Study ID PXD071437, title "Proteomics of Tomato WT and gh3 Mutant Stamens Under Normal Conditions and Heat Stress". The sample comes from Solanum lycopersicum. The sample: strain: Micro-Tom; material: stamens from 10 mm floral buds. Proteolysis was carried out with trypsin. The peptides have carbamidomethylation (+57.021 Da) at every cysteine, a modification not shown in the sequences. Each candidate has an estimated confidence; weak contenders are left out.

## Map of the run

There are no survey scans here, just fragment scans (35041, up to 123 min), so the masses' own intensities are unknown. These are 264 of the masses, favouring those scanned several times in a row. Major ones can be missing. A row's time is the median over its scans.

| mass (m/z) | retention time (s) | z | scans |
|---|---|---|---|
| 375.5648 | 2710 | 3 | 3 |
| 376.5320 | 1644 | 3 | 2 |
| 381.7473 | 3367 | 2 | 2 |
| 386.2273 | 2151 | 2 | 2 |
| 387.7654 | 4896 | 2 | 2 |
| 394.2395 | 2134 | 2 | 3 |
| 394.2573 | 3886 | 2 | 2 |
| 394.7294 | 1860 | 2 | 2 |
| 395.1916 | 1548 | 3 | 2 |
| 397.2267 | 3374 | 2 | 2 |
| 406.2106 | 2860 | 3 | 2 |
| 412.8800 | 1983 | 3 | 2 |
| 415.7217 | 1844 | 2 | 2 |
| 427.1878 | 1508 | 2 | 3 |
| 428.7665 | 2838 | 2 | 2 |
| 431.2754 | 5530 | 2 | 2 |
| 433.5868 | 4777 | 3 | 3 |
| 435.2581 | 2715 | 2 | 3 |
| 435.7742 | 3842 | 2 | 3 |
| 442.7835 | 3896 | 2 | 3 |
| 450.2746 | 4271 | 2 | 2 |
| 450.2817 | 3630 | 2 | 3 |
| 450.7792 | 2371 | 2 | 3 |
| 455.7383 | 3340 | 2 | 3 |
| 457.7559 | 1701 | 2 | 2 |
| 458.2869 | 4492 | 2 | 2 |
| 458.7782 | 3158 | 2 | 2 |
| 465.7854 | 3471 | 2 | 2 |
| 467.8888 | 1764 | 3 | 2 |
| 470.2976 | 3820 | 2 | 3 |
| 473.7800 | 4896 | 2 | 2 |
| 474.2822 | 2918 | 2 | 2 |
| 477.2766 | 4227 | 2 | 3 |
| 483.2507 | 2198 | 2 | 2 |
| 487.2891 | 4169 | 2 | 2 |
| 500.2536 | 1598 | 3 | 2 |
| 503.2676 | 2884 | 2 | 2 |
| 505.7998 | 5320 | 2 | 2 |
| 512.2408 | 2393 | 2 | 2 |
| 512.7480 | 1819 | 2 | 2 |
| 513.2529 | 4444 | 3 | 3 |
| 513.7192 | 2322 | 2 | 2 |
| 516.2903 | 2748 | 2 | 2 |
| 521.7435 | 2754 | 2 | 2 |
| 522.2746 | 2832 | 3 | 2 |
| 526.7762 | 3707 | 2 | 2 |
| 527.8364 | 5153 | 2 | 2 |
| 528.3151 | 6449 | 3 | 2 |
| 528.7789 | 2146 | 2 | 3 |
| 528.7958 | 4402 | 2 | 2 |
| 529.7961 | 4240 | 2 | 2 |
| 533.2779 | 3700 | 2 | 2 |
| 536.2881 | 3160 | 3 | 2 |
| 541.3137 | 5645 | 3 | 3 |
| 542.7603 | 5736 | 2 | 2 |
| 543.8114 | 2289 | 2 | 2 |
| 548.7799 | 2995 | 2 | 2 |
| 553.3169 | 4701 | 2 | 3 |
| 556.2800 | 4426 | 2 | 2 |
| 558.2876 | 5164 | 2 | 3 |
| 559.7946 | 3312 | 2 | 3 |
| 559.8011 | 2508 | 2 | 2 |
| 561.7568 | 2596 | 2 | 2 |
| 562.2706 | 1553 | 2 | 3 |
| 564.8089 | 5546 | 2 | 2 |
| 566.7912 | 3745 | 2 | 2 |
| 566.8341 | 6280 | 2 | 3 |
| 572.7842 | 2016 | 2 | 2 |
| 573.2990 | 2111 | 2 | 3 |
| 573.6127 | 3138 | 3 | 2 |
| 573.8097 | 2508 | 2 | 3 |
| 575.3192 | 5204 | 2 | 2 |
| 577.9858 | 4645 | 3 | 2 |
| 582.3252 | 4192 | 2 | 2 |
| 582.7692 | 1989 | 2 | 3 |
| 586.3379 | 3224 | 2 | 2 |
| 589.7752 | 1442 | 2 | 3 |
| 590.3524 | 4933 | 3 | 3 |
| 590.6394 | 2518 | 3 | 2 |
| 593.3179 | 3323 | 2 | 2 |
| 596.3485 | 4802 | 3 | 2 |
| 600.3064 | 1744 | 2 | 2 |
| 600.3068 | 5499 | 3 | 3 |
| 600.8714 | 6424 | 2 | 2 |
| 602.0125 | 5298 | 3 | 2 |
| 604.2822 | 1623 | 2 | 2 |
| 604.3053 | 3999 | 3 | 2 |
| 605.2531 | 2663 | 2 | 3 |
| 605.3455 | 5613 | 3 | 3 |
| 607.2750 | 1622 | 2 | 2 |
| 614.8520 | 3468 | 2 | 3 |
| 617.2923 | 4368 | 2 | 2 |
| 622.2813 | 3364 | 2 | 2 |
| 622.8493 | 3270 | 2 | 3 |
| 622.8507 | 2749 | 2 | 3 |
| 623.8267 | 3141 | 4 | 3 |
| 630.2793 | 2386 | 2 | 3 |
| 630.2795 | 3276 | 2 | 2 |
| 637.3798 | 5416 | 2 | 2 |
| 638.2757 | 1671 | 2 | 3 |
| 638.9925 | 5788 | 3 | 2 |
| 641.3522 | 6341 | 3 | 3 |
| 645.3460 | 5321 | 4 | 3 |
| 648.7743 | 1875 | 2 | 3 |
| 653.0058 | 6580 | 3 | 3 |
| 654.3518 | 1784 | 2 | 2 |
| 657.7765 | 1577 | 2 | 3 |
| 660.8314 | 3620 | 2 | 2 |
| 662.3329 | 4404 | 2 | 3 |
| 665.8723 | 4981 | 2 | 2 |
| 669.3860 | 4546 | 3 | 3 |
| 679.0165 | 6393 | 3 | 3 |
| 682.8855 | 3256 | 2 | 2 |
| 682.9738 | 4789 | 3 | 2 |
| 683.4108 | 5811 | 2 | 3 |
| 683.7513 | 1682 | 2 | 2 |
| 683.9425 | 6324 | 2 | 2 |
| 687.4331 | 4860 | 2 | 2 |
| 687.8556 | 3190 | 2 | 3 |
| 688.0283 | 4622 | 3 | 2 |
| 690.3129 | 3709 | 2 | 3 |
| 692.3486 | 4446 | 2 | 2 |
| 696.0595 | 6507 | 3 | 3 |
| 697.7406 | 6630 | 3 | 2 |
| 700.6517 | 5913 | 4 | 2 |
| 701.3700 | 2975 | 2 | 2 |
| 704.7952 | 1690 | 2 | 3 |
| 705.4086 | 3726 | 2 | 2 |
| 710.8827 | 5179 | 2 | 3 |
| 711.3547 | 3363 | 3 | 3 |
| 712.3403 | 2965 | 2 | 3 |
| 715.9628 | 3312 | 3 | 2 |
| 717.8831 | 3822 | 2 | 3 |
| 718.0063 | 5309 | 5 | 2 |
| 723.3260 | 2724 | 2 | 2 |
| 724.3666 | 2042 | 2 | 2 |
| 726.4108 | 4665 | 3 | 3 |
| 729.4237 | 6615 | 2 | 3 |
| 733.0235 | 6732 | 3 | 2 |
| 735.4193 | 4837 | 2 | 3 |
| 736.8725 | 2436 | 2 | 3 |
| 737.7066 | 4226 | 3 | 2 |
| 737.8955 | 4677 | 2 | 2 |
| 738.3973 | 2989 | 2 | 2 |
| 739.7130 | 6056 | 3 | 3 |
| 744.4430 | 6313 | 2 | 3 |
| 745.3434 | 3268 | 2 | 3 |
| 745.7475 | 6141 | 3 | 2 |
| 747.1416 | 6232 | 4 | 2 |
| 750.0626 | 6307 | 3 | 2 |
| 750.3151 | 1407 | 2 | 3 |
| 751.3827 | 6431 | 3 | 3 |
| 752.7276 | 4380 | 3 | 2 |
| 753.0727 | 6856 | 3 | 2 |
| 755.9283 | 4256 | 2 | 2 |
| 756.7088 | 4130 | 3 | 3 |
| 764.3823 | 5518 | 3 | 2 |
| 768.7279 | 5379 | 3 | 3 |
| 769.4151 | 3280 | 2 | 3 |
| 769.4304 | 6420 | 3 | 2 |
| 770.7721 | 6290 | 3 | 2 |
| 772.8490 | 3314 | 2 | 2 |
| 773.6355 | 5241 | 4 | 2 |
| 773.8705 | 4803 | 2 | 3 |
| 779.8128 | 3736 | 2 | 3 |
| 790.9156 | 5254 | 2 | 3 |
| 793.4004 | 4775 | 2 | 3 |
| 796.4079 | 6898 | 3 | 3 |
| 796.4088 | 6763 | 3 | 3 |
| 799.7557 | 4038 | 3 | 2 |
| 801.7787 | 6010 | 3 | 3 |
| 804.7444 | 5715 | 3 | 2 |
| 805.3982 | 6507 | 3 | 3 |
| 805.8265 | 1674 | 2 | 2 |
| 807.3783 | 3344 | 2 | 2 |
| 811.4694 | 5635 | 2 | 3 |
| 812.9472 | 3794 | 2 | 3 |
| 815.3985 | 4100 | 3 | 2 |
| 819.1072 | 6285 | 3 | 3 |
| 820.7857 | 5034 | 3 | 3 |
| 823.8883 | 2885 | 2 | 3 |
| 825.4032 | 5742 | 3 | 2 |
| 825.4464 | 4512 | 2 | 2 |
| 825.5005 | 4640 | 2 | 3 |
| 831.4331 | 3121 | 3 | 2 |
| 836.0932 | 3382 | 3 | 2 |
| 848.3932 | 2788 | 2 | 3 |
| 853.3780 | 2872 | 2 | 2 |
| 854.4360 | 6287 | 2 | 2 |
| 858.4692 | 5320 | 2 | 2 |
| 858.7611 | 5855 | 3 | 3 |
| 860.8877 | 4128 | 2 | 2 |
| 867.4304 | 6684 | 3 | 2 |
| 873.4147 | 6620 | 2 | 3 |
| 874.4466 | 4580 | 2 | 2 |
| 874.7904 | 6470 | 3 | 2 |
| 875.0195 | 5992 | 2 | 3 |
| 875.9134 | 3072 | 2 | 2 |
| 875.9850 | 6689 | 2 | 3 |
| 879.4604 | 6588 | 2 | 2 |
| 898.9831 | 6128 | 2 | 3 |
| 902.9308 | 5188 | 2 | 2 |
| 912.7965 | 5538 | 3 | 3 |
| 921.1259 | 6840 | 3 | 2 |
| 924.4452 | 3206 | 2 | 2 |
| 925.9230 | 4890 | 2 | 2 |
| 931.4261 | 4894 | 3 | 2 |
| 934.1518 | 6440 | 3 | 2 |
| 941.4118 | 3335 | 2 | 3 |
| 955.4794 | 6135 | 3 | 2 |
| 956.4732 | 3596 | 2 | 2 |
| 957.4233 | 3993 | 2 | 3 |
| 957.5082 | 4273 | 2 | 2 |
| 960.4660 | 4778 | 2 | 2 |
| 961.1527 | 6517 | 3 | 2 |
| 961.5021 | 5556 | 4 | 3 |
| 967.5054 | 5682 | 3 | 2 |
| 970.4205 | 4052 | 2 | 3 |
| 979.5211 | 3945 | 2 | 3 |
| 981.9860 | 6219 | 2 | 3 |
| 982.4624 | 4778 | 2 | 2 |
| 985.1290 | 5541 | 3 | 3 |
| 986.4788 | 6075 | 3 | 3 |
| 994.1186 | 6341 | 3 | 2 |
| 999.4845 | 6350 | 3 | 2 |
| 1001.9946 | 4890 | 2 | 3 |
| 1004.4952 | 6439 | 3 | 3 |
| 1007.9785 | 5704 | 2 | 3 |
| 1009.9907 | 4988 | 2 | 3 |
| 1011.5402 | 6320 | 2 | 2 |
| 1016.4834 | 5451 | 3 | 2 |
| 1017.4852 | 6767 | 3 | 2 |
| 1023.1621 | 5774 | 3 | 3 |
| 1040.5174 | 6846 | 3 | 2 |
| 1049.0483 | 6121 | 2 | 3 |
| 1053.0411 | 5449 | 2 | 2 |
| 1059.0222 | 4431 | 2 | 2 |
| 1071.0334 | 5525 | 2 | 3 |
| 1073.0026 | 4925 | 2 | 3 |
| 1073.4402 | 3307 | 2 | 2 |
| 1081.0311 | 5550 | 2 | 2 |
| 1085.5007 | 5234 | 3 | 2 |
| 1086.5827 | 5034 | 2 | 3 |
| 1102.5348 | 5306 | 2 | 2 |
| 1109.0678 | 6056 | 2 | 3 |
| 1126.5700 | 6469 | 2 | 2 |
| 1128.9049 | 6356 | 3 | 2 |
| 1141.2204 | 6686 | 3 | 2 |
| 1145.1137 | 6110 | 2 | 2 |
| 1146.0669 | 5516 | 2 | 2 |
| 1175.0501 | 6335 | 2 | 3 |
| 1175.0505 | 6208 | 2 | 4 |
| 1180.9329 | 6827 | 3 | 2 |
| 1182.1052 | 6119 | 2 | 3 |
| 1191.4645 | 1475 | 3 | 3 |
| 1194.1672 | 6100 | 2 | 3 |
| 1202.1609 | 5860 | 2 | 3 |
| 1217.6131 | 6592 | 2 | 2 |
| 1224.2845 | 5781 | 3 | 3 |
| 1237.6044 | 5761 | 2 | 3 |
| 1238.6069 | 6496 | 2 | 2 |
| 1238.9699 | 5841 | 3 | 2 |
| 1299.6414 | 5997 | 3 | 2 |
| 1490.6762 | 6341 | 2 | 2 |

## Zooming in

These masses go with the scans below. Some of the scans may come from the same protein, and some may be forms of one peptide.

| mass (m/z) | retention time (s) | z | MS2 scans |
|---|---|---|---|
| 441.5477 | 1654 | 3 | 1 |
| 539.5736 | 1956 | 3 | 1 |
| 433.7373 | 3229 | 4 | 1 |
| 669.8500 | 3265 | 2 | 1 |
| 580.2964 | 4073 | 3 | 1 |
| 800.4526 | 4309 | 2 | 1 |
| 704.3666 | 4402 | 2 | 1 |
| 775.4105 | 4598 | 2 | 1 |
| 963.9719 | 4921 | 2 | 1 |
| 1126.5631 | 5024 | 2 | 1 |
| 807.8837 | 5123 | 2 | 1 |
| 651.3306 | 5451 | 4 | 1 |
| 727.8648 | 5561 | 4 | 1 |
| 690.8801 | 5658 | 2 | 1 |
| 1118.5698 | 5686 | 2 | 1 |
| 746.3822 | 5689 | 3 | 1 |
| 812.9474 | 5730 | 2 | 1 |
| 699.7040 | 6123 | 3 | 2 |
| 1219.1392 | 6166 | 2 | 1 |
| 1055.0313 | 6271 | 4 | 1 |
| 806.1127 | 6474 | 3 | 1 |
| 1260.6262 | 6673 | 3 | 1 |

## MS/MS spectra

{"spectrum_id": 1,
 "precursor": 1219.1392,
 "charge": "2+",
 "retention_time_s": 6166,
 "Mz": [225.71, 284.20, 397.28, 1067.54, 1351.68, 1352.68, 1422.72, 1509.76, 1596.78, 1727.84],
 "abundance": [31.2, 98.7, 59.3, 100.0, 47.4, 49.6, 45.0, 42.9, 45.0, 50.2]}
Matched peaks:
m/z 1067.54: y11+
m/z 284.20: b3+
m/z 397.28: b4+
m/z 1727.84: y18+
m/z 1352.68: y14+ isotope
m/z 1351.68: y14+
m/z 1422.72: y15+
m/z 1596.78: y17+
m/z 1509.76: y16+
Peptide candidates:
  GLLLLAEMSSAGNLATGDYTAAAVK (highly likely)

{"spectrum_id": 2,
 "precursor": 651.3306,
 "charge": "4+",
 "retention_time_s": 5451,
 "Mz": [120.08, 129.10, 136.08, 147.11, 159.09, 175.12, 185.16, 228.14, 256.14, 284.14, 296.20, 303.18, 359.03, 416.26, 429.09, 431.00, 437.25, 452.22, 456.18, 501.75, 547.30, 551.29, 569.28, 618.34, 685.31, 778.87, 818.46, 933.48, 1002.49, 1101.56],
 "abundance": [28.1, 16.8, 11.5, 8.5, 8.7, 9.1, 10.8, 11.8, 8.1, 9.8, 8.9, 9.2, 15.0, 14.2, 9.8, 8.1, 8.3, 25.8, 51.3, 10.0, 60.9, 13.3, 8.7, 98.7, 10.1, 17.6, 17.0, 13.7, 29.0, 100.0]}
Matched peaks:
m/z 1101.56: b10+
m/z 618.34: y5+
m/z 547.30: y4+
m/z 456.18: int(PWGD)
m/z 1002.49: b9+
m/z 452.22: b8++
m/z 778.87: b14++
m/z 818.46: y7+
m/z 416.26: y3+
m/z 933.48: y8+
m/z 551.29: b10++
m/z 228.14: int(QV)
m/z 501.75: b9++
m/z 284.14: int(PW)
m/z 303.18: y2+
m/z 175.12: y1+
m/z 296.20: int(VVP)
m/z 159.09: W immonium
m/z 256.14: int(PW-CO)
Peptide candidates:
  LGLCHGHQVVPWGDLDSLAMLQR (almost certain)

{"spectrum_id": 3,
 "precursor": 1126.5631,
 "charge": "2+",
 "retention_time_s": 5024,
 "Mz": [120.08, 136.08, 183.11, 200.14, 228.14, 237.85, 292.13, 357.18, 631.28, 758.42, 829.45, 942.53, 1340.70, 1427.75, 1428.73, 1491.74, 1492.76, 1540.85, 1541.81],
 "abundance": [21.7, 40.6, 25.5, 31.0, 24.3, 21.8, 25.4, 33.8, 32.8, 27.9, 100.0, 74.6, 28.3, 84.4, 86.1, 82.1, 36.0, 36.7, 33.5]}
Matched peaks:
m/z 829.45: y7+
m/z 1427.75: y13-CH4SO+
m/z 1491.74: y13+
m/z 942.53: y8+
m/z 136.08: Y immonium
m/z 357.18: b3+
m/z 631.28: b5-NH3+
m/z 200.14: a2+
m/z 758.42: y6+
m/z 292.13: int(YQ)
m/z 228.14: b2+
Peptide candidates:
  QVEYQLSDM[Oxidation]SLLANENLLR (highly likely)

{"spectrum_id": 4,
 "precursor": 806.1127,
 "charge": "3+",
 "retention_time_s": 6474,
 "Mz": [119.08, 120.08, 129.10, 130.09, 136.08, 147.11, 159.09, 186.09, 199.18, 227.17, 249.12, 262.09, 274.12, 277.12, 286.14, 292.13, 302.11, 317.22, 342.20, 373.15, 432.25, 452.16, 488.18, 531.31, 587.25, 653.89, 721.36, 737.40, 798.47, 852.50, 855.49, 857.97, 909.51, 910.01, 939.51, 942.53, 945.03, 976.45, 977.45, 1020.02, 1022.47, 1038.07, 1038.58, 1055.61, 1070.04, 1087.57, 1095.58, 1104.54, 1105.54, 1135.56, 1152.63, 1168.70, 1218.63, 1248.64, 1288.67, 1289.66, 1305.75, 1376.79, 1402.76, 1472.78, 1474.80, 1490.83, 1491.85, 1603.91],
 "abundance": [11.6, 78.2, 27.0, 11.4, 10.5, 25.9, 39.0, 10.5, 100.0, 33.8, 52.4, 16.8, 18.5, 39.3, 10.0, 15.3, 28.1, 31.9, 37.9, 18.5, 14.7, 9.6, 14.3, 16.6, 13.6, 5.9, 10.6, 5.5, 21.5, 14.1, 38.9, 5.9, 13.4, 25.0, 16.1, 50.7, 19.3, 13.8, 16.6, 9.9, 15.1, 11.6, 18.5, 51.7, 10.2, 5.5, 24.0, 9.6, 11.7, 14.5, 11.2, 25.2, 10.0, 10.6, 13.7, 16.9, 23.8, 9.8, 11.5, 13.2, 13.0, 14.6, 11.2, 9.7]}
Matched peaks:
m/z 199.18: a2+
m/z 1055.61: y11+
m/z 942.53: y10+
m/z 159.09: W immonium
m/z 855.49: y9+
m/z 342.20: b3+
m/z 227.17: b2+
m/z 317.22: y3+
m/z 302.11: int(DW)
m/z 129.10: y1-H2O+
m/z 147.11: y1+
m/z 1168.70: y12+
m/z 910.01: y18++ isotope
m/z 1095.58: y21++
m/z 1305.75: y13+
m/z 798.47: y8+
m/z 945.03: y19++
m/z 274.12: int(DW-CO)
m/z 373.15: int(DWA)
m/z 1038.58: y11-NH3+
m/z 531.31: y5+
m/z 432.25: y4+
m/z 1490.83: y15+
m/z 488.18: int(DWAD)
m/z 909.51: y18++
m/z 1474.80: b13+
m/z 1038.07: y20++
m/z 130.09: y1-NH3+
m/z 1248.64: b11+
m/z 286.14: int(ADV)
m/z 1376.79: y14+
m/z 1603.91: y16+
m/z 737.40: y15-NH3++
Peptide candidates:
  ILDWADVINAHIISGPGIVDGLK (almost certain)
Probably co-isolated: FETCYQIALAIKDEVEDLEK, 3+, precursor 805.39. Ions: b2+ 277.12, y8+ 976.45, y9+ 1104.54, y11+ 1288.67, y13+ 1472.78

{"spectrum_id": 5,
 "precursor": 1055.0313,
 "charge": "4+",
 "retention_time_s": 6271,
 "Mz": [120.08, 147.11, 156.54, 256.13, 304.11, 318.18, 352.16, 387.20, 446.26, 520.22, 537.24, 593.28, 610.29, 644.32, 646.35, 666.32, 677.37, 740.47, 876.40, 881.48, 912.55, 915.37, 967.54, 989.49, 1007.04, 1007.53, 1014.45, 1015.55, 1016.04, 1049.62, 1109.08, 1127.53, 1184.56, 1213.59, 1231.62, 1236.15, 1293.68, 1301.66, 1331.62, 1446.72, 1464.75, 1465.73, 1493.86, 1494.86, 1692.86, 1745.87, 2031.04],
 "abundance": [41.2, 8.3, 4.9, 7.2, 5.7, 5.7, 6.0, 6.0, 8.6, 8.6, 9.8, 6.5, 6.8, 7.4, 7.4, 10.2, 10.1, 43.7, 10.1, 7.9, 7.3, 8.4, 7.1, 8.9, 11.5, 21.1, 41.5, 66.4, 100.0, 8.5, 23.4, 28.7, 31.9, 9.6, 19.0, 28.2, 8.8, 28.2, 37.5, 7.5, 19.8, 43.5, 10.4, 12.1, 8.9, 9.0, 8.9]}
Matched peaks:
m/z 1016.04: y20++
m/z 740.47: y7+
m/z 1014.45: b9+
m/z 120.08: F immonium
m/z 1331.62: b12+
m/z 1184.56: b11+
m/z 1127.53: b10+
m/z 1301.66: y37+++
m/z 1109.08: y21++
m/z 1007.53: y20-NH3++
m/z 1494.86: y14+ isotope
m/z 1007.04: y20-H2O++
m/z 1493.86: y14+
m/z 666.32: b12++
m/z 2031.04: y20+
m/z 1293.68: y25++
m/z 1049.62: y10+
m/z 915.37: b8+
m/z 147.11: y1+
m/z 881.48: y17++
m/z 912.55: y9+
m/z 256.13: int(PAS)
m/z 318.18: int(IGF)
Peptide candidates:
  IAEDHSDFVIGFISVNPASWPN[Deamidated]GPGNPSFIHATPGVQLVK selected as M+1 (more likely than not)
  IAEDHSDFVIGFISVN[Deamidated]PASWPNGPGNPSFIHATPGVQLVK selected as M+1 (less likely)

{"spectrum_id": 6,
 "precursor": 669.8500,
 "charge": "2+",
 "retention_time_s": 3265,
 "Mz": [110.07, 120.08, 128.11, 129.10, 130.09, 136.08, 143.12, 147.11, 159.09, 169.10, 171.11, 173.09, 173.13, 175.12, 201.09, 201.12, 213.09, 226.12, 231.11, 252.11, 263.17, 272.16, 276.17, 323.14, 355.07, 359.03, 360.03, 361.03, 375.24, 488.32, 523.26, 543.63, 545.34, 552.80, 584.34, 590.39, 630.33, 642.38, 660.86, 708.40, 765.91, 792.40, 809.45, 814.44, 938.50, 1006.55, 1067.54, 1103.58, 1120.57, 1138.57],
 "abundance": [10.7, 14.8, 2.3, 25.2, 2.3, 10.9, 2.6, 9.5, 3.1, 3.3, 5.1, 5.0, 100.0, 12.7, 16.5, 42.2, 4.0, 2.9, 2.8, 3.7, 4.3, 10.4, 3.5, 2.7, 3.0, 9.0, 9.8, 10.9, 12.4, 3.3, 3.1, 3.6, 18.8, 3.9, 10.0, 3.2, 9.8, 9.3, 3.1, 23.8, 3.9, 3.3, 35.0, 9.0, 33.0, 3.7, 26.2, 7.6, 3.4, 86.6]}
Matched peaks:
m/z 173.13: a2+
m/z 1138.57: y10+
m/z 201.12: b2+
m/z 809.45: y7+
m/z 938.50: y8+
m/z 1067.54: y9+
m/z 708.40: y6+
m/z 545.34: y5+
m/z 201.09: int(AE)
m/z 175.12: y1+
m/z 375.24: y3+
m/z 136.08: Y immonium
m/z 272.16: b3+
m/z 171.11: int(VA)
m/z 173.09: int(AE-CO)
m/z 276.17: y2+
m/z 1120.57: y10-H2O+
m/z 488.32: y4+
m/z 143.12: int(VA-CO)
Peptide candidates:
  TVAEETYGIVTR (almost certain)

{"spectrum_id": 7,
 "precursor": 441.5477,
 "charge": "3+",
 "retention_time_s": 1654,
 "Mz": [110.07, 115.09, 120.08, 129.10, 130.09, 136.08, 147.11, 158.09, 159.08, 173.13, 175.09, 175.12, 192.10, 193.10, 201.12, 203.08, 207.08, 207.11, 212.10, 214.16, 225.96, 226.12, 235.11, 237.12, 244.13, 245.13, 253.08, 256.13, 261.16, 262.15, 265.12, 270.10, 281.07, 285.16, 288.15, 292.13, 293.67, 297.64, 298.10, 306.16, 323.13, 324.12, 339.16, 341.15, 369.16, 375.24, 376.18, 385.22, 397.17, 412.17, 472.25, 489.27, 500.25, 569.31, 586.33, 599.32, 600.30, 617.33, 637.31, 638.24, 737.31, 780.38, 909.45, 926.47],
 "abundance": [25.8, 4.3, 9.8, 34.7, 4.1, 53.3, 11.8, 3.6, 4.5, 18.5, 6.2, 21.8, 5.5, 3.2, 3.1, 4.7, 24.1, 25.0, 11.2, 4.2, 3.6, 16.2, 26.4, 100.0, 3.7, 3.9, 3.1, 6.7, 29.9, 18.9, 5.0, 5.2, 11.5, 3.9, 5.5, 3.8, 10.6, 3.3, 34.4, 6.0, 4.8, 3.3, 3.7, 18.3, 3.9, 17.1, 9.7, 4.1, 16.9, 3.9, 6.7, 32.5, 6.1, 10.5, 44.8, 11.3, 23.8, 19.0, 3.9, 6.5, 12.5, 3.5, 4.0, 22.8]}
Matched peaks:
m/z 586.33: y5+
m/z 489.27: y4+
m/z 110.07: H immonium
m/z 926.47: y8+
m/z 175.12: y1+
m/z 262.15: y2+
m/z 341.15: int(PQD)
m/z 375.24: y3+
m/z 397.17: b3+
m/z 737.31: b6+
m/z 293.67: y5++
m/z 569.31: y5-NH3+
m/z 472.25: y4-NH3+
m/z 909.45: y8-NH3+
m/z 285.16: y5-NH3++
m/z 369.16: b6++
m/z 245.13: y2-NH3+
m/z 158.09: y1-NH3+
Peptide candidates:
  VCHPQDPNLSR (almost certain)

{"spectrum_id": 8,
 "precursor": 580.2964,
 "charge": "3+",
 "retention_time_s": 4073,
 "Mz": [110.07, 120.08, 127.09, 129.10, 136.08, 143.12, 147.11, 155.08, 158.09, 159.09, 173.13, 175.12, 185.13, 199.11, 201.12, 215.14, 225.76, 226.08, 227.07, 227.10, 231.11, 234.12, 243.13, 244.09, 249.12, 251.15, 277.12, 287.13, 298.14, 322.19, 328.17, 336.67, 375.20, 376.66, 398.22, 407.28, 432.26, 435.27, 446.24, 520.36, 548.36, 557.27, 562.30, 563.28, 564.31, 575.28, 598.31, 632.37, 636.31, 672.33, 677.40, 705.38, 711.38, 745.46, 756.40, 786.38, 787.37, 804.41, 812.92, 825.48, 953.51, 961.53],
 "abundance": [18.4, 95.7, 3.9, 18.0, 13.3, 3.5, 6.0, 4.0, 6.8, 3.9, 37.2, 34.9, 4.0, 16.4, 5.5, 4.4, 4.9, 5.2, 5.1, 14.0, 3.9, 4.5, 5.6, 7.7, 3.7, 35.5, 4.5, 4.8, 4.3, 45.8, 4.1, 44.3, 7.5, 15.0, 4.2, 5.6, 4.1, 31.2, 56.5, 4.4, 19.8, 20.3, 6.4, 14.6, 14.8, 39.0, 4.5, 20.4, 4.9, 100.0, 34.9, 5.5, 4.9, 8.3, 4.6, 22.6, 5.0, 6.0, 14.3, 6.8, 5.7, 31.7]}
Matched peaks:
m/z 672.33: y6+
m/z 120.08: F immonium
m/z 446.24: y4+
m/z 322.19: b3+
m/z 336.67: y6++
m/z 575.28: y5+
m/z 251.15: b2+
m/z 677.40: b6+
m/z 175.12: y1+
m/z 435.27: b4+
m/z 786.38: y7+
m/z 557.27: y5-H2O+
m/z 548.36: b5+
m/z 110.07: H immonium
m/z 199.11: int(PE-CO)
m/z 227.10: int(PE)
m/z 244.09: int(EN)
m/z 375.20: y3+
m/z 158.09: y1-NH3+
m/z 953.51: b8+
m/z 243.13: int(IE)
m/z 407.28: a4+
m/z 226.08: int(EN-H2O)
m/z 287.13: y2-NH3+
m/z 277.12: int(EF)
m/z 215.14: int(IE-CO)
m/z 520.36: a5+
m/z 298.14: int(PEA)
m/z 185.13: int(AL)
m/z 249.12: int(EF-CO)
Peptide candidates:
  LHALIEFENPEAAER (almost certain)

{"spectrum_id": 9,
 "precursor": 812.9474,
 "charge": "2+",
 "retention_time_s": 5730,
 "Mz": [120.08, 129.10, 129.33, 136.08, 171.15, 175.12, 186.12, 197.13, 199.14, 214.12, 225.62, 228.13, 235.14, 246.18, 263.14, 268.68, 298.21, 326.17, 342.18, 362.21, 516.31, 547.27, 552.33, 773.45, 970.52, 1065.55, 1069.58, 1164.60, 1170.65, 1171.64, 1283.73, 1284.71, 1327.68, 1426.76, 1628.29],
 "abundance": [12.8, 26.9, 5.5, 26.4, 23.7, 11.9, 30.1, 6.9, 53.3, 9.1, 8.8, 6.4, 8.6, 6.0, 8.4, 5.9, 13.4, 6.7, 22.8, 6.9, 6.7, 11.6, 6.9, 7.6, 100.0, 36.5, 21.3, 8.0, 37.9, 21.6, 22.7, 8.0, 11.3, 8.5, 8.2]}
Matched peaks:
m/z 199.14: b2+
m/z 1065.55: y9+
m/z 129.10: y1-H2O+
m/z 136.08: Y immonium
m/z 171.15: a2+
m/z 298.21: b3+
m/z 547.27: y5+
m/z 1327.68: y11+
m/z 1426.76: y12+
m/z 1164.60: y10+
m/z 773.45: y7+
m/z 362.21: int(VVY)
m/z 246.18: y2+
Peptide candidates:
  VVVYVYELIDGEVK (almost certain)

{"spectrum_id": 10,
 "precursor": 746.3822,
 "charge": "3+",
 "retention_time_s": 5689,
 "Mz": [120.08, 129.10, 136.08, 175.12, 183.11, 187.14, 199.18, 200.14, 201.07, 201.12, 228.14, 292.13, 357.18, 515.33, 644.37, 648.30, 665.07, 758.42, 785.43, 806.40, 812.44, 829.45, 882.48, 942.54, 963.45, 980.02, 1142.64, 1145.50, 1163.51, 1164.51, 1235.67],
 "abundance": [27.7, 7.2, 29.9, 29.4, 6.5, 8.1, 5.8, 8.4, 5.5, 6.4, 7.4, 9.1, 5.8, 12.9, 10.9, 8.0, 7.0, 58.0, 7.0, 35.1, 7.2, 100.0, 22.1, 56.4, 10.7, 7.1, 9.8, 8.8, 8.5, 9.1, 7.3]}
Matched peaks:
m/z 829.45: y7+
m/z 758.42: y6+
m/z 942.54: y8+
m/z 136.08: Y immonium
m/z 175.12: y1+
m/z 515.33: y4+
m/z 644.37: y5+
m/z 963.45: b8+
m/z 1142.64: y10+
m/z 292.13: int(YQ)
m/z 1164.51: b10-H2O+ isotope
m/z 1163.51: b10-H2O+
m/z 200.14: a2+
m/z 648.30: b5+
m/z 228.14: b2+
m/z 183.11: int(LS-H2O)
m/z 201.12: int(LS)
m/z 357.18: b3+
Peptide candidates:
  QVEYQLSDMSLLANENLLR selected as M+1 (almost certain)

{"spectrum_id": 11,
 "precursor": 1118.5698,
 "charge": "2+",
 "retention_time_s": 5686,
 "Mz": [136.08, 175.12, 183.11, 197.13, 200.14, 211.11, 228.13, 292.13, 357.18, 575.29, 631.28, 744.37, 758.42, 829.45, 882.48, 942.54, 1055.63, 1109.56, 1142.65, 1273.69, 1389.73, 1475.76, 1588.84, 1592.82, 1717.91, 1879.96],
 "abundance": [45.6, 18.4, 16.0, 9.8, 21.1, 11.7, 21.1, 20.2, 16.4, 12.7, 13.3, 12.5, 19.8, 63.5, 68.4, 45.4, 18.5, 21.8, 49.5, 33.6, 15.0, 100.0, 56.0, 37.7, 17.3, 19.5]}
Compared with scan 3, the neutral mass is about 15.99 Da lighter. Shared peaks include scan 3's b2+, b3+, y6+, y7+ and y8+. Moved by the same mass: scan 3's y13+ to 1475.76.
Matched peaks:
m/z 1475.76: y13+
m/z 829.45: y7+
m/z 1588.84: y14+
m/z 1142.65: y10+
m/z 136.08: Y immonium
m/z 942.54: y8+
m/z 1273.69: y11+
m/z 1109.56: p-H2O++
m/z 228.13: b2+
m/z 200.14: a2+
m/z 292.13: int(YQ)
m/z 758.42: y6+
m/z 1879.96: y16+
m/z 1055.63: y9+
m/z 175.12: y1+
m/z 357.18: b3+
m/z 631.28: b5-NH3+
m/z 744.37: b6-NH3+
m/z 211.11: b2-NH3+
Peptide candidates:
  QVEYQLSDMSLLANENLLR (almost certain)

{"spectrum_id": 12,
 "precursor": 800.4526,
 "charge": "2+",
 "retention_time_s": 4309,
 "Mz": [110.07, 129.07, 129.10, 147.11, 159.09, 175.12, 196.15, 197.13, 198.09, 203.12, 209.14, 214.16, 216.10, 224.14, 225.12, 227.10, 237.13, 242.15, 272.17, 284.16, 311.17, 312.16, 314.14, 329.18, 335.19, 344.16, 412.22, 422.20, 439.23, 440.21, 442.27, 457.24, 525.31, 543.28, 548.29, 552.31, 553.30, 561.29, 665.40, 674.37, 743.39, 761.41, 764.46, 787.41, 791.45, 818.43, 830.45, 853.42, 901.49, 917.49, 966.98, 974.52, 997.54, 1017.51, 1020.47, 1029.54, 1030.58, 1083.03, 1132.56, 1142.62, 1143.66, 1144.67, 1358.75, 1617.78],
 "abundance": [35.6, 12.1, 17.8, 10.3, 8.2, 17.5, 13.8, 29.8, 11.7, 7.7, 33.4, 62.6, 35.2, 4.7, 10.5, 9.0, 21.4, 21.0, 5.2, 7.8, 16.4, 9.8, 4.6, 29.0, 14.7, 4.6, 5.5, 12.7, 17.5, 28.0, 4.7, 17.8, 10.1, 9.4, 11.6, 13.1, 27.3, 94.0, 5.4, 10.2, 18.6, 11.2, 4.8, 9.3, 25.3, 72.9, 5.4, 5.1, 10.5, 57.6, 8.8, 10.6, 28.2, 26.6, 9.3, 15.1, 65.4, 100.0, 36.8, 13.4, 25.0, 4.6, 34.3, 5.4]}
Matched peaks:
m/z 561.29: y5+
m/z 818.43: y8+
m/z 1030.58: y10+
m/z 214.16: a2+
m/z 917.49: y9+
m/z 216.10: int(SQ)
m/z 1358.75: y13+
m/z 329.18: b3+
m/z 440.21: b4-NH3+
m/z 553.30: b5-NH3+
m/z 791.45: p-H2O++
m/z 1143.66: y11+
m/z 242.15: b2+
m/z 743.39: y7-H2O+
m/z 457.24: b4+
m/z 129.10: y1-H2O+
m/z 439.23: b4-H2O+
m/z 311.17: b3-H2O+
m/z 335.19: y3+
m/z 552.31: b5-H2O+
m/z 198.09: int(SQ-H2O)
m/z 761.41: y7+
m/z 225.12: b2-NH3+
m/z 147.11: y1+
m/z 674.37: y6+
m/z 312.16: b3-NH3+
m/z 543.28: y5-H2O+
m/z 227.10: int(PE)
m/z 665.40: b6-H2O+
m/z 764.46: b7-H2O+
m/z 442.27: int(ISQI)
m/z 224.14: b2-H2O+
m/z 314.14: int(PES)
Peptide candidates:
  QISQILVGSLPESTK (almost certain)

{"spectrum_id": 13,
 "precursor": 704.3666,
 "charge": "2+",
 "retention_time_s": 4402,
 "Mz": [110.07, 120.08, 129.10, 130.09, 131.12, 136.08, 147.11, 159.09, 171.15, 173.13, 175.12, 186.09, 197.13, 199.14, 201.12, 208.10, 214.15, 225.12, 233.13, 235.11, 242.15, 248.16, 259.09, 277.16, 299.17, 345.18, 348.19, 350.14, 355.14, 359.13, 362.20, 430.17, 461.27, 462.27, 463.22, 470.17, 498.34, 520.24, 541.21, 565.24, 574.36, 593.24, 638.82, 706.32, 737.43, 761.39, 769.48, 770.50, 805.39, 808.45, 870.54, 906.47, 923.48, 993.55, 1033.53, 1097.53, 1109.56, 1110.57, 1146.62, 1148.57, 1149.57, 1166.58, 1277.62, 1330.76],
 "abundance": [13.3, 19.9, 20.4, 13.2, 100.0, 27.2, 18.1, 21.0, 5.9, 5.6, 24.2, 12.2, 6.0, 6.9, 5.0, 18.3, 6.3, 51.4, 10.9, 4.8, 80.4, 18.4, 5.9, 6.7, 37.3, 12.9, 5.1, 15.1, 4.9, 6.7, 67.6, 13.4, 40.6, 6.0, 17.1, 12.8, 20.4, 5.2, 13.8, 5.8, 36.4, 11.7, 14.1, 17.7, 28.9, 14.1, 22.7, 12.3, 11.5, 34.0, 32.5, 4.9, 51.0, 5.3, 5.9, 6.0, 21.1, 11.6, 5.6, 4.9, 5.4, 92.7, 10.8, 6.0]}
Matched peaks:
m/z 1166.58: y10+
m/z 242.15: b2+
m/z 362.20: y3+
m/z 225.12: b2-NH3+
m/z 923.48: y8+
m/z 461.27: y4+
m/z 299.17: b3+
m/z 574.36: y5+
m/z 808.45: y7+
m/z 737.43: y6+
m/z 136.08: Y immonium
m/z 1109.56: y9+
m/z 159.09: W immonium
m/z 129.10: y1-H2O+
m/z 248.16: y2+
m/z 147.11: y1+
m/z 463.22: int(DAYL)
m/z 350.14: int(DAY)
m/z 638.82: y11-H2O++
m/z 430.17: int(GWDA)
m/z 130.09: y1-NH3+
m/z 345.18: y3-NH3+
m/z 186.09: int(QG)
m/z 1277.62: y11-NH3+
m/z 277.16: int(YL)
m/z 359.13: int(GWD)
m/z 214.15: a2+
m/z 1149.57: y10-H2O+ isotope
m/z 348.19: int(AYL)
m/z 1148.57: y10-H2O+
m/z 235.11: int(AY)
Peptide candidates:
  LQGWDAYLVNTK (almost certain)

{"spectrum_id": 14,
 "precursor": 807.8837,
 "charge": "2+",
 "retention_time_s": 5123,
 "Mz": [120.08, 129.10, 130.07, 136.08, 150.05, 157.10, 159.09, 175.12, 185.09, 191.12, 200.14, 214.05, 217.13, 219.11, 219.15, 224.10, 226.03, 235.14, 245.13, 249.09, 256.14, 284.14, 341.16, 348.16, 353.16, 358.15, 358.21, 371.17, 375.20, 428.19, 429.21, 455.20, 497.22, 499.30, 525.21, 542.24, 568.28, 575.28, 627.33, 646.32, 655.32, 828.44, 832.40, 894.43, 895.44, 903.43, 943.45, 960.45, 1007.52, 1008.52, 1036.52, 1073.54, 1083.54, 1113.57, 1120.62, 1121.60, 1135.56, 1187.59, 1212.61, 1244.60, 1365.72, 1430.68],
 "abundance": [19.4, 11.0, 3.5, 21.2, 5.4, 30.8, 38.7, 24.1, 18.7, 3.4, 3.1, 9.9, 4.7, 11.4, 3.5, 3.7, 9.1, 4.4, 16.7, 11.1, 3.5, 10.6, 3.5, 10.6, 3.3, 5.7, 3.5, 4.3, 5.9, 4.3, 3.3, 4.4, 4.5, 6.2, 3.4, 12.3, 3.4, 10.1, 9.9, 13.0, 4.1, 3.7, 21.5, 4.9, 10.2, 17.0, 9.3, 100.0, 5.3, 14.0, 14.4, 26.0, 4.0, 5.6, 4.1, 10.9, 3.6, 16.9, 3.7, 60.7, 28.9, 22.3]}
Matched peaks: -
Peptide candidates: unidentified

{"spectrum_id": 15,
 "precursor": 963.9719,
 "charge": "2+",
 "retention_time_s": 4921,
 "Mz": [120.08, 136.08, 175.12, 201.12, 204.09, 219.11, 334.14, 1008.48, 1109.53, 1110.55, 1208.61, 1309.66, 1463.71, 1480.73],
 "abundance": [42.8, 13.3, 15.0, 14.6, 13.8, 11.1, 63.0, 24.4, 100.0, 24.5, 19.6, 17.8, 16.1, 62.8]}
Matched peaks:
m/z 1109.53: y10+
m/z 334.14: b3+
m/z 1480.73: y14+
m/z 120.08: F immonium
m/z 1008.48: y9+
m/z 1208.61: y11+
m/z 1309.66: y12+
m/z 1463.71: y14-NH3+
m/z 175.12: y1+
m/z 201.12: int(TV)
m/z 219.11: b2+
Peptide candidates:
  FADIGNTVTMQAEGGIFR (highly likely)

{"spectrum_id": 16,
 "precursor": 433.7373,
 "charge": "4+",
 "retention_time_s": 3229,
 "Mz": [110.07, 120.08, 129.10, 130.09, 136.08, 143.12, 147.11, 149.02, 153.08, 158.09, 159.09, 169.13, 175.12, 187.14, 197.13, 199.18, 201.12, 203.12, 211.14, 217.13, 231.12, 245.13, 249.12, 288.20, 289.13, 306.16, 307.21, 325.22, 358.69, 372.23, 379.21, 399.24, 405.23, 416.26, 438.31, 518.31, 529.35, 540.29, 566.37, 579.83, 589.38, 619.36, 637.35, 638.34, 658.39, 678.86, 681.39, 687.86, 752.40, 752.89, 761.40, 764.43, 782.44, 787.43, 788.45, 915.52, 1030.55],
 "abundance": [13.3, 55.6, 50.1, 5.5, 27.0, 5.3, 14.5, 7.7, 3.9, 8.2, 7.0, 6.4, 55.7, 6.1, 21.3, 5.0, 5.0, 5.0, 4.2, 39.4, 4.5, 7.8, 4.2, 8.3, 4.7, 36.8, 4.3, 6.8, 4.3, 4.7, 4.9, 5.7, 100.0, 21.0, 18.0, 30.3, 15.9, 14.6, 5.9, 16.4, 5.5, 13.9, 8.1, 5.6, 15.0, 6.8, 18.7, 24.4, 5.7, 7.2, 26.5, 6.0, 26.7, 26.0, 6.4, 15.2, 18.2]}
Matched peaks:
m/z 175.12: y1+
m/z 120.08: F immonium
m/z 761.40: y12++
m/z 787.43: y6+
m/z 687.86: y11++
m/z 416.26: y3+
m/z 1030.55: y8+
m/z 579.83: y9++
m/z 529.35: y4+
m/z 915.52: y7+
m/z 658.39: y5+
m/z 540.29: y13+++
m/z 288.20: y2+
m/z 158.09: y1-NH3+
m/z 637.35: y10++
m/z 752.89: y12-NH3++
m/z 678.86: y11-H2O++
m/z 399.24: y3-NH3+
m/z 752.40: y12-H2O++
m/z 211.14: b2+
Peptide candidates:
  IPFTDKDKEELQLR (almost certain)
Probably co-isolated: KPVIAGDTLVMR, 3+, precursor 433.92. Ions: y2+ 306.16, b3+ 325.22, y3+ 405.23, b4+ 438.31, y4+ 518.31, b6+ 566.37, y5+ 619.36, b7+ 681.39, b8+ 782.44

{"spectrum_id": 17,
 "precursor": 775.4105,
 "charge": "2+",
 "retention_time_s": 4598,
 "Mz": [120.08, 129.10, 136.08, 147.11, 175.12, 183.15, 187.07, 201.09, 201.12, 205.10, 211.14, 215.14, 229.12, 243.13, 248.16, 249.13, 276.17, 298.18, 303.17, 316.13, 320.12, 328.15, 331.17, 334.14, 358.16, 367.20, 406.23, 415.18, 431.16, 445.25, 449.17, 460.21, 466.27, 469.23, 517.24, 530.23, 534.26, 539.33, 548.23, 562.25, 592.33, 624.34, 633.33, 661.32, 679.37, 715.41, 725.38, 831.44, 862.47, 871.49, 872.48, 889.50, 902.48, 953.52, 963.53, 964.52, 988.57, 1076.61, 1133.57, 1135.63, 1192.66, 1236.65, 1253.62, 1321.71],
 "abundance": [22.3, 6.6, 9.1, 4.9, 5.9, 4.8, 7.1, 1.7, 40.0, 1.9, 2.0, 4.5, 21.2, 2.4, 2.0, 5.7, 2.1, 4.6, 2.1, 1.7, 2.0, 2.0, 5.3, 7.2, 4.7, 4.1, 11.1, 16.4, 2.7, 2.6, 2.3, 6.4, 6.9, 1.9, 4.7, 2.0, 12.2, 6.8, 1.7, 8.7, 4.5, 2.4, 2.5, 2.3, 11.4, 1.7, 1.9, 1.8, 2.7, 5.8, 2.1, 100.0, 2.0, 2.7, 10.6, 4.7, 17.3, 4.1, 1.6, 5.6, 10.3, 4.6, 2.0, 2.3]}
Matched peaks:
m/z 889.50: y9+
m/z 201.12: a2+
m/z 120.08: F immonium
m/z 229.12: b2+
m/z 988.57: y10+
m/z 415.18: b4+
m/z 534.26: a5+
m/z 679.37: y7+
m/z 406.23: y4+
m/z 1192.66: y12+
m/z 562.25: b5+
m/z 334.14: int(EGF)
m/z 187.07: int(EG)
m/z 129.10: y1-H2O+
m/z 871.49: y9-H2O+
m/z 1135.63: y11+
m/z 147.11: y1+
m/z 183.15: int(PI-CO)
m/z 358.16: b3+
m/z 298.18: int(PIS)
m/z 215.14: int(LE-CO)
m/z 592.33: y6+
m/z 445.25: y9++
m/z 633.33: a6+
m/z 243.13: int(LE)
m/z 1321.71: y13+
m/z 661.32: b6+
m/z 872.48: y9-NH3+
m/z 248.16: y2+
m/z 211.14: int(PI)
m/z 205.10: int(GF)
m/z 316.13: int(EGF-H2O)
Peptide candidates:
  DLEGFVPISSVSATK (almost certain)

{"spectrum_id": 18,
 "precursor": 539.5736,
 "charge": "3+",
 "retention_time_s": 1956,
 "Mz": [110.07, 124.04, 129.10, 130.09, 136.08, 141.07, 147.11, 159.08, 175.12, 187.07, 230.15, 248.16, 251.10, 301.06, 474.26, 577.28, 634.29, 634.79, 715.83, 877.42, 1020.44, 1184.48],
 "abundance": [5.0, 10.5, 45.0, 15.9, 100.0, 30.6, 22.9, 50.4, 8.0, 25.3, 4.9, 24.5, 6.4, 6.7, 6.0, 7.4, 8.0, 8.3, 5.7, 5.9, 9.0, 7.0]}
Matched peaks:
m/z 136.08: Y immonium
m/z 159.08: a2+
m/z 129.10: y1-H2O+
m/z 187.07: b2+
m/z 248.16: y2+
m/z 147.11: y1+
m/z 130.09: y1-NH3+
m/z 634.79: y10++ isotope
m/z 634.29: y10++
m/z 474.26: y4+
m/z 715.83: y11++
m/z 230.15: y2-H2O+
Peptide candidates:
  GEYDEETRYPETK (highly likely)

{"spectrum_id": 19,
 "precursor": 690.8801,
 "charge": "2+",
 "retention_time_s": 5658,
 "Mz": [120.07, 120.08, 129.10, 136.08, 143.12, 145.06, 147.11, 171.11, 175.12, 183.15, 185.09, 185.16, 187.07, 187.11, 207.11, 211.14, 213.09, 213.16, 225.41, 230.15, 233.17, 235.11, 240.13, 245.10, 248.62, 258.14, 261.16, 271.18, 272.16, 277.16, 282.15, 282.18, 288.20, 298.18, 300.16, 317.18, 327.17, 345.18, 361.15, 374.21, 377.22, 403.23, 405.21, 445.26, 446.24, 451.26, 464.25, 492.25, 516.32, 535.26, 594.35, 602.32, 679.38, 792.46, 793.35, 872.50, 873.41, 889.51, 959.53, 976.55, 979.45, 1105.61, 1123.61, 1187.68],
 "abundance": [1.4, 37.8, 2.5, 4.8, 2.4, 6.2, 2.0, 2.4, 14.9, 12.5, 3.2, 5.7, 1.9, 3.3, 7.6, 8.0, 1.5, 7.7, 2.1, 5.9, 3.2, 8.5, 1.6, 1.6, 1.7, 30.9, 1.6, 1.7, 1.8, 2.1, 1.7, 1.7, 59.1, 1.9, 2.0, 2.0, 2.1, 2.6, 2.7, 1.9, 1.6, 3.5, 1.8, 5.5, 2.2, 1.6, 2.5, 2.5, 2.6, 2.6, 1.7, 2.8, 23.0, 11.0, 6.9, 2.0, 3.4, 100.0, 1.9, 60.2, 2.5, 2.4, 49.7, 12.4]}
Matched peaks:
m/z 889.51: y7+
m/z 976.55: y8+
m/z 288.20: y2+
m/z 1123.61: y9+
m/z 120.08: F immonium
m/z 258.14: b3+
m/z 679.38: y5+
m/z 175.12: y1+
m/z 183.15: int(PI-CO)
m/z 792.46: y6+
m/z 235.11: int(FS)
m/z 211.14: int(PI)
m/z 207.11: int(FS-CO)
m/z 145.06: b2+
m/z 230.15: a3+
m/z 445.26: y7++
m/z 136.08: Y immonium
m/z 403.23: y3+
m/z 233.17: int(IF-CO)
m/z 185.09: int(SP)
m/z 602.32: int(PIYID)
m/z 516.32: y4+
m/z 492.25: b5+
m/z 464.25: a5+
m/z 1105.61: y9-H2O+
m/z 143.12: int(GI-CO)
m/z 171.11: int(GI)
m/z 277.16: int(IY)
m/z 872.50: y7-NH3+
m/z 298.18: int(SPI)
m/z 374.21: int(PIY)
m/z 405.21: b4+
m/z 271.18: y2-NH3+
m/z 261.16: int(IF)
m/z 240.13: b3-H2O+
Peptide candidates:
  SGIFSPIYIDLR (almost certain)

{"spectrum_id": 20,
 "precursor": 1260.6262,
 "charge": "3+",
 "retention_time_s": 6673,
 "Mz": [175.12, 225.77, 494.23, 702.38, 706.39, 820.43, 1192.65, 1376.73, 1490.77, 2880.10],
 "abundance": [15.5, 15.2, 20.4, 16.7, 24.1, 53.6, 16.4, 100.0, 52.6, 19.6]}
Matched peaks:
m/z 1376.73: y12+
m/z 820.43: b8+
m/z 1490.77: y13+
m/z 706.39: b7+
m/z 494.23: b5+
m/z 702.38: y6+
m/z 1192.65: y10+
m/z 175.12: y1+
Peptide candidates:
  HEAGVVINPGSATGAYSSITYDVNPSFVLMDIDALR (about even)

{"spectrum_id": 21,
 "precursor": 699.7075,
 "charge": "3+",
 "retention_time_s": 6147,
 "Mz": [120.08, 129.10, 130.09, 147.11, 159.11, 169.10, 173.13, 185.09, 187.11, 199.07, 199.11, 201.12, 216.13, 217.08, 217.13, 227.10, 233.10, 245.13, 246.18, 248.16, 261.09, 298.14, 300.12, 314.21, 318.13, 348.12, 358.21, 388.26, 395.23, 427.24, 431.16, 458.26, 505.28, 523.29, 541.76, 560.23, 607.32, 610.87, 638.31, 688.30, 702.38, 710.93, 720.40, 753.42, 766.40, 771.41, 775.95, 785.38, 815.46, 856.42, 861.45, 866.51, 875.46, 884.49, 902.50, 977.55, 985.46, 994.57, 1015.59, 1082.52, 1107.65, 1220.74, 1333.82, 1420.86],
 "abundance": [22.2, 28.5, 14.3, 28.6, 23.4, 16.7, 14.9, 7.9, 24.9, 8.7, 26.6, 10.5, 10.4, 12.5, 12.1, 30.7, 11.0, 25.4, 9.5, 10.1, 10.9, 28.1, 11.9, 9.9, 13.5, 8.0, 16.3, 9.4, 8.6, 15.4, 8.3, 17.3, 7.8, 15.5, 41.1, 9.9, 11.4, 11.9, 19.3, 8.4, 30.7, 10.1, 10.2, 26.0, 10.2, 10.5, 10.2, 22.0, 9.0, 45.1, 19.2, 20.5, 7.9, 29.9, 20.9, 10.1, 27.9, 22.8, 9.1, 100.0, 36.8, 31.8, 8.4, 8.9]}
Matched peaks:
m/z 1107.65: y10+
m/z 1220.74: y11+
m/z 147.11: y1+
m/z 129.10: y1-H2O+
m/z 298.14: b3-H2O+
m/z 753.42: y7+
m/z 187.11: b2+
m/z 159.11: y3++
m/z 994.57: y9+
m/z 866.51: y8+
m/z 169.10: b2-H2O+
m/z 130.09: y1-NH3+
m/z 318.13: int(SET)
m/z 610.87: y11++
m/z 300.12: int(SET-H2O)
m/z 710.93: y13++
m/z 977.55: y9-NH3+
m/z 314.21: int(SII)
m/z 246.18: y2+
m/z 388.26: y4+
m/z 1420.86: y13+
m/z 1333.82: y12+
m/z 348.12: int(MES)
Peptide candidates:
  VSETMESIILQLHDIAAVK (highly likely)
Probably co-isolated: SKELPFISLPEAFDQFTK, 3+, precursor 699.70. Ions: b2+ 216.13, y2+ 248.16, y3+ 395.23, b4+ 458.26, y4+ 523.29, y5+ 638.31, b6+ 702.38, y6+ 785.38, b7+ 815.46, y7+ 856.42, b8+ 902.50, y8+ 985.46, b9+ 1015.59, y9+ 1082.52

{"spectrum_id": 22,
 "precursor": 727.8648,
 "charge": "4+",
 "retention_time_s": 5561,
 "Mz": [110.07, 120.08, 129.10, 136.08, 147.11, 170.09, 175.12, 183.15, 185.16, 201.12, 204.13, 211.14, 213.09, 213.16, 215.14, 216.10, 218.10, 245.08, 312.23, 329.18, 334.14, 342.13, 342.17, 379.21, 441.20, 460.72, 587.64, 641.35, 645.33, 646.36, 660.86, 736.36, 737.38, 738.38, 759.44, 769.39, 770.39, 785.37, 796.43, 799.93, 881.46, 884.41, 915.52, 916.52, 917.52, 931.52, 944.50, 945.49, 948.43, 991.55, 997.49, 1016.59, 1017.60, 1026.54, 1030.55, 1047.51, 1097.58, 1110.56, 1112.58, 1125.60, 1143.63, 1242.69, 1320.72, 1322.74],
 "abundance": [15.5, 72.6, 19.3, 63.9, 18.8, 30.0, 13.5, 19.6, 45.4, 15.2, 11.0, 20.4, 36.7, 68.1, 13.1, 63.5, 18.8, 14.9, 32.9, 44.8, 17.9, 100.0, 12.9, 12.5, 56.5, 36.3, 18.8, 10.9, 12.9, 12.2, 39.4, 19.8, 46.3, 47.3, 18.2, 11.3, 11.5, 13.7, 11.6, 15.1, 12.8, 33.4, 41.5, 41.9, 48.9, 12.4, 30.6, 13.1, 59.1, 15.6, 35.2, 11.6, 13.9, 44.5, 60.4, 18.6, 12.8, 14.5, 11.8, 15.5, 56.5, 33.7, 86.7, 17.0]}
Matched peaks:
m/z 342.13: int(PDE)
m/z 1320.72: y12+
m/z 136.08: Y immonium
m/z 948.43: b8+
m/z 441.20: int(PDEV)
m/z 660.86: y12++
m/z 997.49: y9+
m/z 884.41: y8+
m/z 129.10: y1-H2O+
m/z 587.64: y16+++
m/z 147.11: y1+
m/z 1047.51: b9+
m/z 110.07: H immonium
m/z 1110.56: y10+
m/z 785.37: b7+
m/z 379.21: b4+
m/z 769.39: y7+
m/z 204.13: y2+
Peptide candidates:
  IAGHWYGYVTPDEVPILLDEHIGEGK (highly likely)
Probably co-isolated: VLVLDGVIQLTER, 2+, precursor 727.93. Ions: y1+ 175.12, b2+ 213.16, b3+ 312.23, y6+ 759.44, y8+ 915.52, y9+ 1030.55, y10+ 1143.63

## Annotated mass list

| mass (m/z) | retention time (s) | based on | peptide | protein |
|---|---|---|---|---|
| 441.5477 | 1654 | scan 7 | VCHPQDPNLSR | HTH myb-type domain-containing protein (A0A3Q7EST3) |
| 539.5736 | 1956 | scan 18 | GEYDEETRYPETK | Vacuolar protein sorting-associated protein 29 (A0A3Q7FSD1) |
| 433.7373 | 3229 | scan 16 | IPFTDKDKEELQLR | HTH myb-type domain-containing protein (A0A3Q7EST3) |
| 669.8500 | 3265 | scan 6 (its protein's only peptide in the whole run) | TVAEETYGIVTR | Uncharacterized protein (A0A3Q7GLZ9) (rests on one peptide) |
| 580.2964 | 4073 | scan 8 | LHALIEFENPEAAER | HTH myb-type domain-containing protein (A0A3Q7EST3) |
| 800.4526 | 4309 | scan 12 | QISQILVGSLPESTK | Uridine 5'-monophosphate synthase (A0A3Q7J0E0) |
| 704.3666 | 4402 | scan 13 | LQGWDAYLVNTK | Uridine 5'-monophosphate synthase (A0A3Q7J0E0) |
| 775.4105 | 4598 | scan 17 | DLEGFVPISSVSATK | HTH myb-type domain-containing protein (A0A3Q7EST3) |
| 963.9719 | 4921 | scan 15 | FADIGNTVTMQAEGGIFR | Uridine 5'-monophosphate synthase (A0A3Q7J0E0) |
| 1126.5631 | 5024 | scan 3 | QVEYQLSDM[Oxidation]SLLANENLLR | HTH myb-type domain-containing protein (A0A3Q7EST3) |
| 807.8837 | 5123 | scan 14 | no label | - |
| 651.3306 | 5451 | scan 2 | LGLCHGHQVVPWGDLDSLAMLQR | Vacuolar protein sorting-associated protein 29 (A0A3Q7FSD1) |
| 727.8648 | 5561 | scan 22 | IAGHWYGYVTPDEVPILLDEHIGEGK | Uncharacterized protein (A0A3Q7F0H8) |
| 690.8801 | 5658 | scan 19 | SGIFSPIYIDLR | Uridine 5'-monophosphate synthase (A0A3Q7J0E0) |
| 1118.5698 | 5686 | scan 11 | QVEYQLSDMSLLANENLLR | HTH myb-type domain-containing protein (A0A3Q7EST3) |
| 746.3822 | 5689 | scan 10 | QVEYQLSDMSLLANENLLR selected as M+1 | HTH myb-type domain-containing protein (A0A3Q7EST3) |
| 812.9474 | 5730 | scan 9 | VVVYVYELIDGEVK | Vacuolar protein sorting-associated protein 29 (A0A3Q7FSD1) |
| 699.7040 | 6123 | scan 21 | VSETMESIILQLHDIAAVK | Uridine 5'-monophosphate synthase (A0A3Q7J0E0) |
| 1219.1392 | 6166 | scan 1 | GLLLLAEMSSAGNLATGDYTAAAVK | Uridine 5'-monophosphate synthase (A0A3Q7J0E0) |
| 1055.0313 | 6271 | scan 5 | IAEDHSDFVIGFISVNPASWPN[Deamidated]GPGNPSFIHATPGVQLVK selected as M+1 (uncertain) | Uridine 5'-monophosphate synthase (A0A3Q7J0E0) |
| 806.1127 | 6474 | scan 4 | ILDWADVINAHIISGPGIVDGLK | Uridine 5'-monophosphate synthase (A0A3Q7J0E0) |
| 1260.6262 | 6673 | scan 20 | HEAGVVINPGSATGAYSSITYDVNPSFVLMDIDALR (uncertain) | Vacuolar protein sorting-associated protein 29 (A0A3Q7FSD1), if the peptide is right |

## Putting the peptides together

- Scans 1, 4, 5, 12, 13, 15, 19 and 21: 8 peptides of Uridine 5'-monophosphate synthase (LOC101244927, A0A3Q7J0E0). These scans cover residues 2-20, 28-39, 50-64, 308-348, 357-421 and 466-477 of its 477 residues.
- Scans 2, 9 and 18: 3 peptides of Vacuolar protein sorting-associated protein 29 (LOC101249720, A0A3Q7FSD1). These scans cover residues 62-74, 83-105 and 161-174 of its 189 residues. Scan 20 may belong here too.
- Scans 3, 7, 8, 10, 11, 16 and 17: 5 peptides of HTH myb-type domain-containing protein (A0A3Q7EST3). These scans cover residues 451-469, 474-488, 523-536, 567-577 and 588-602 of its 741 residues.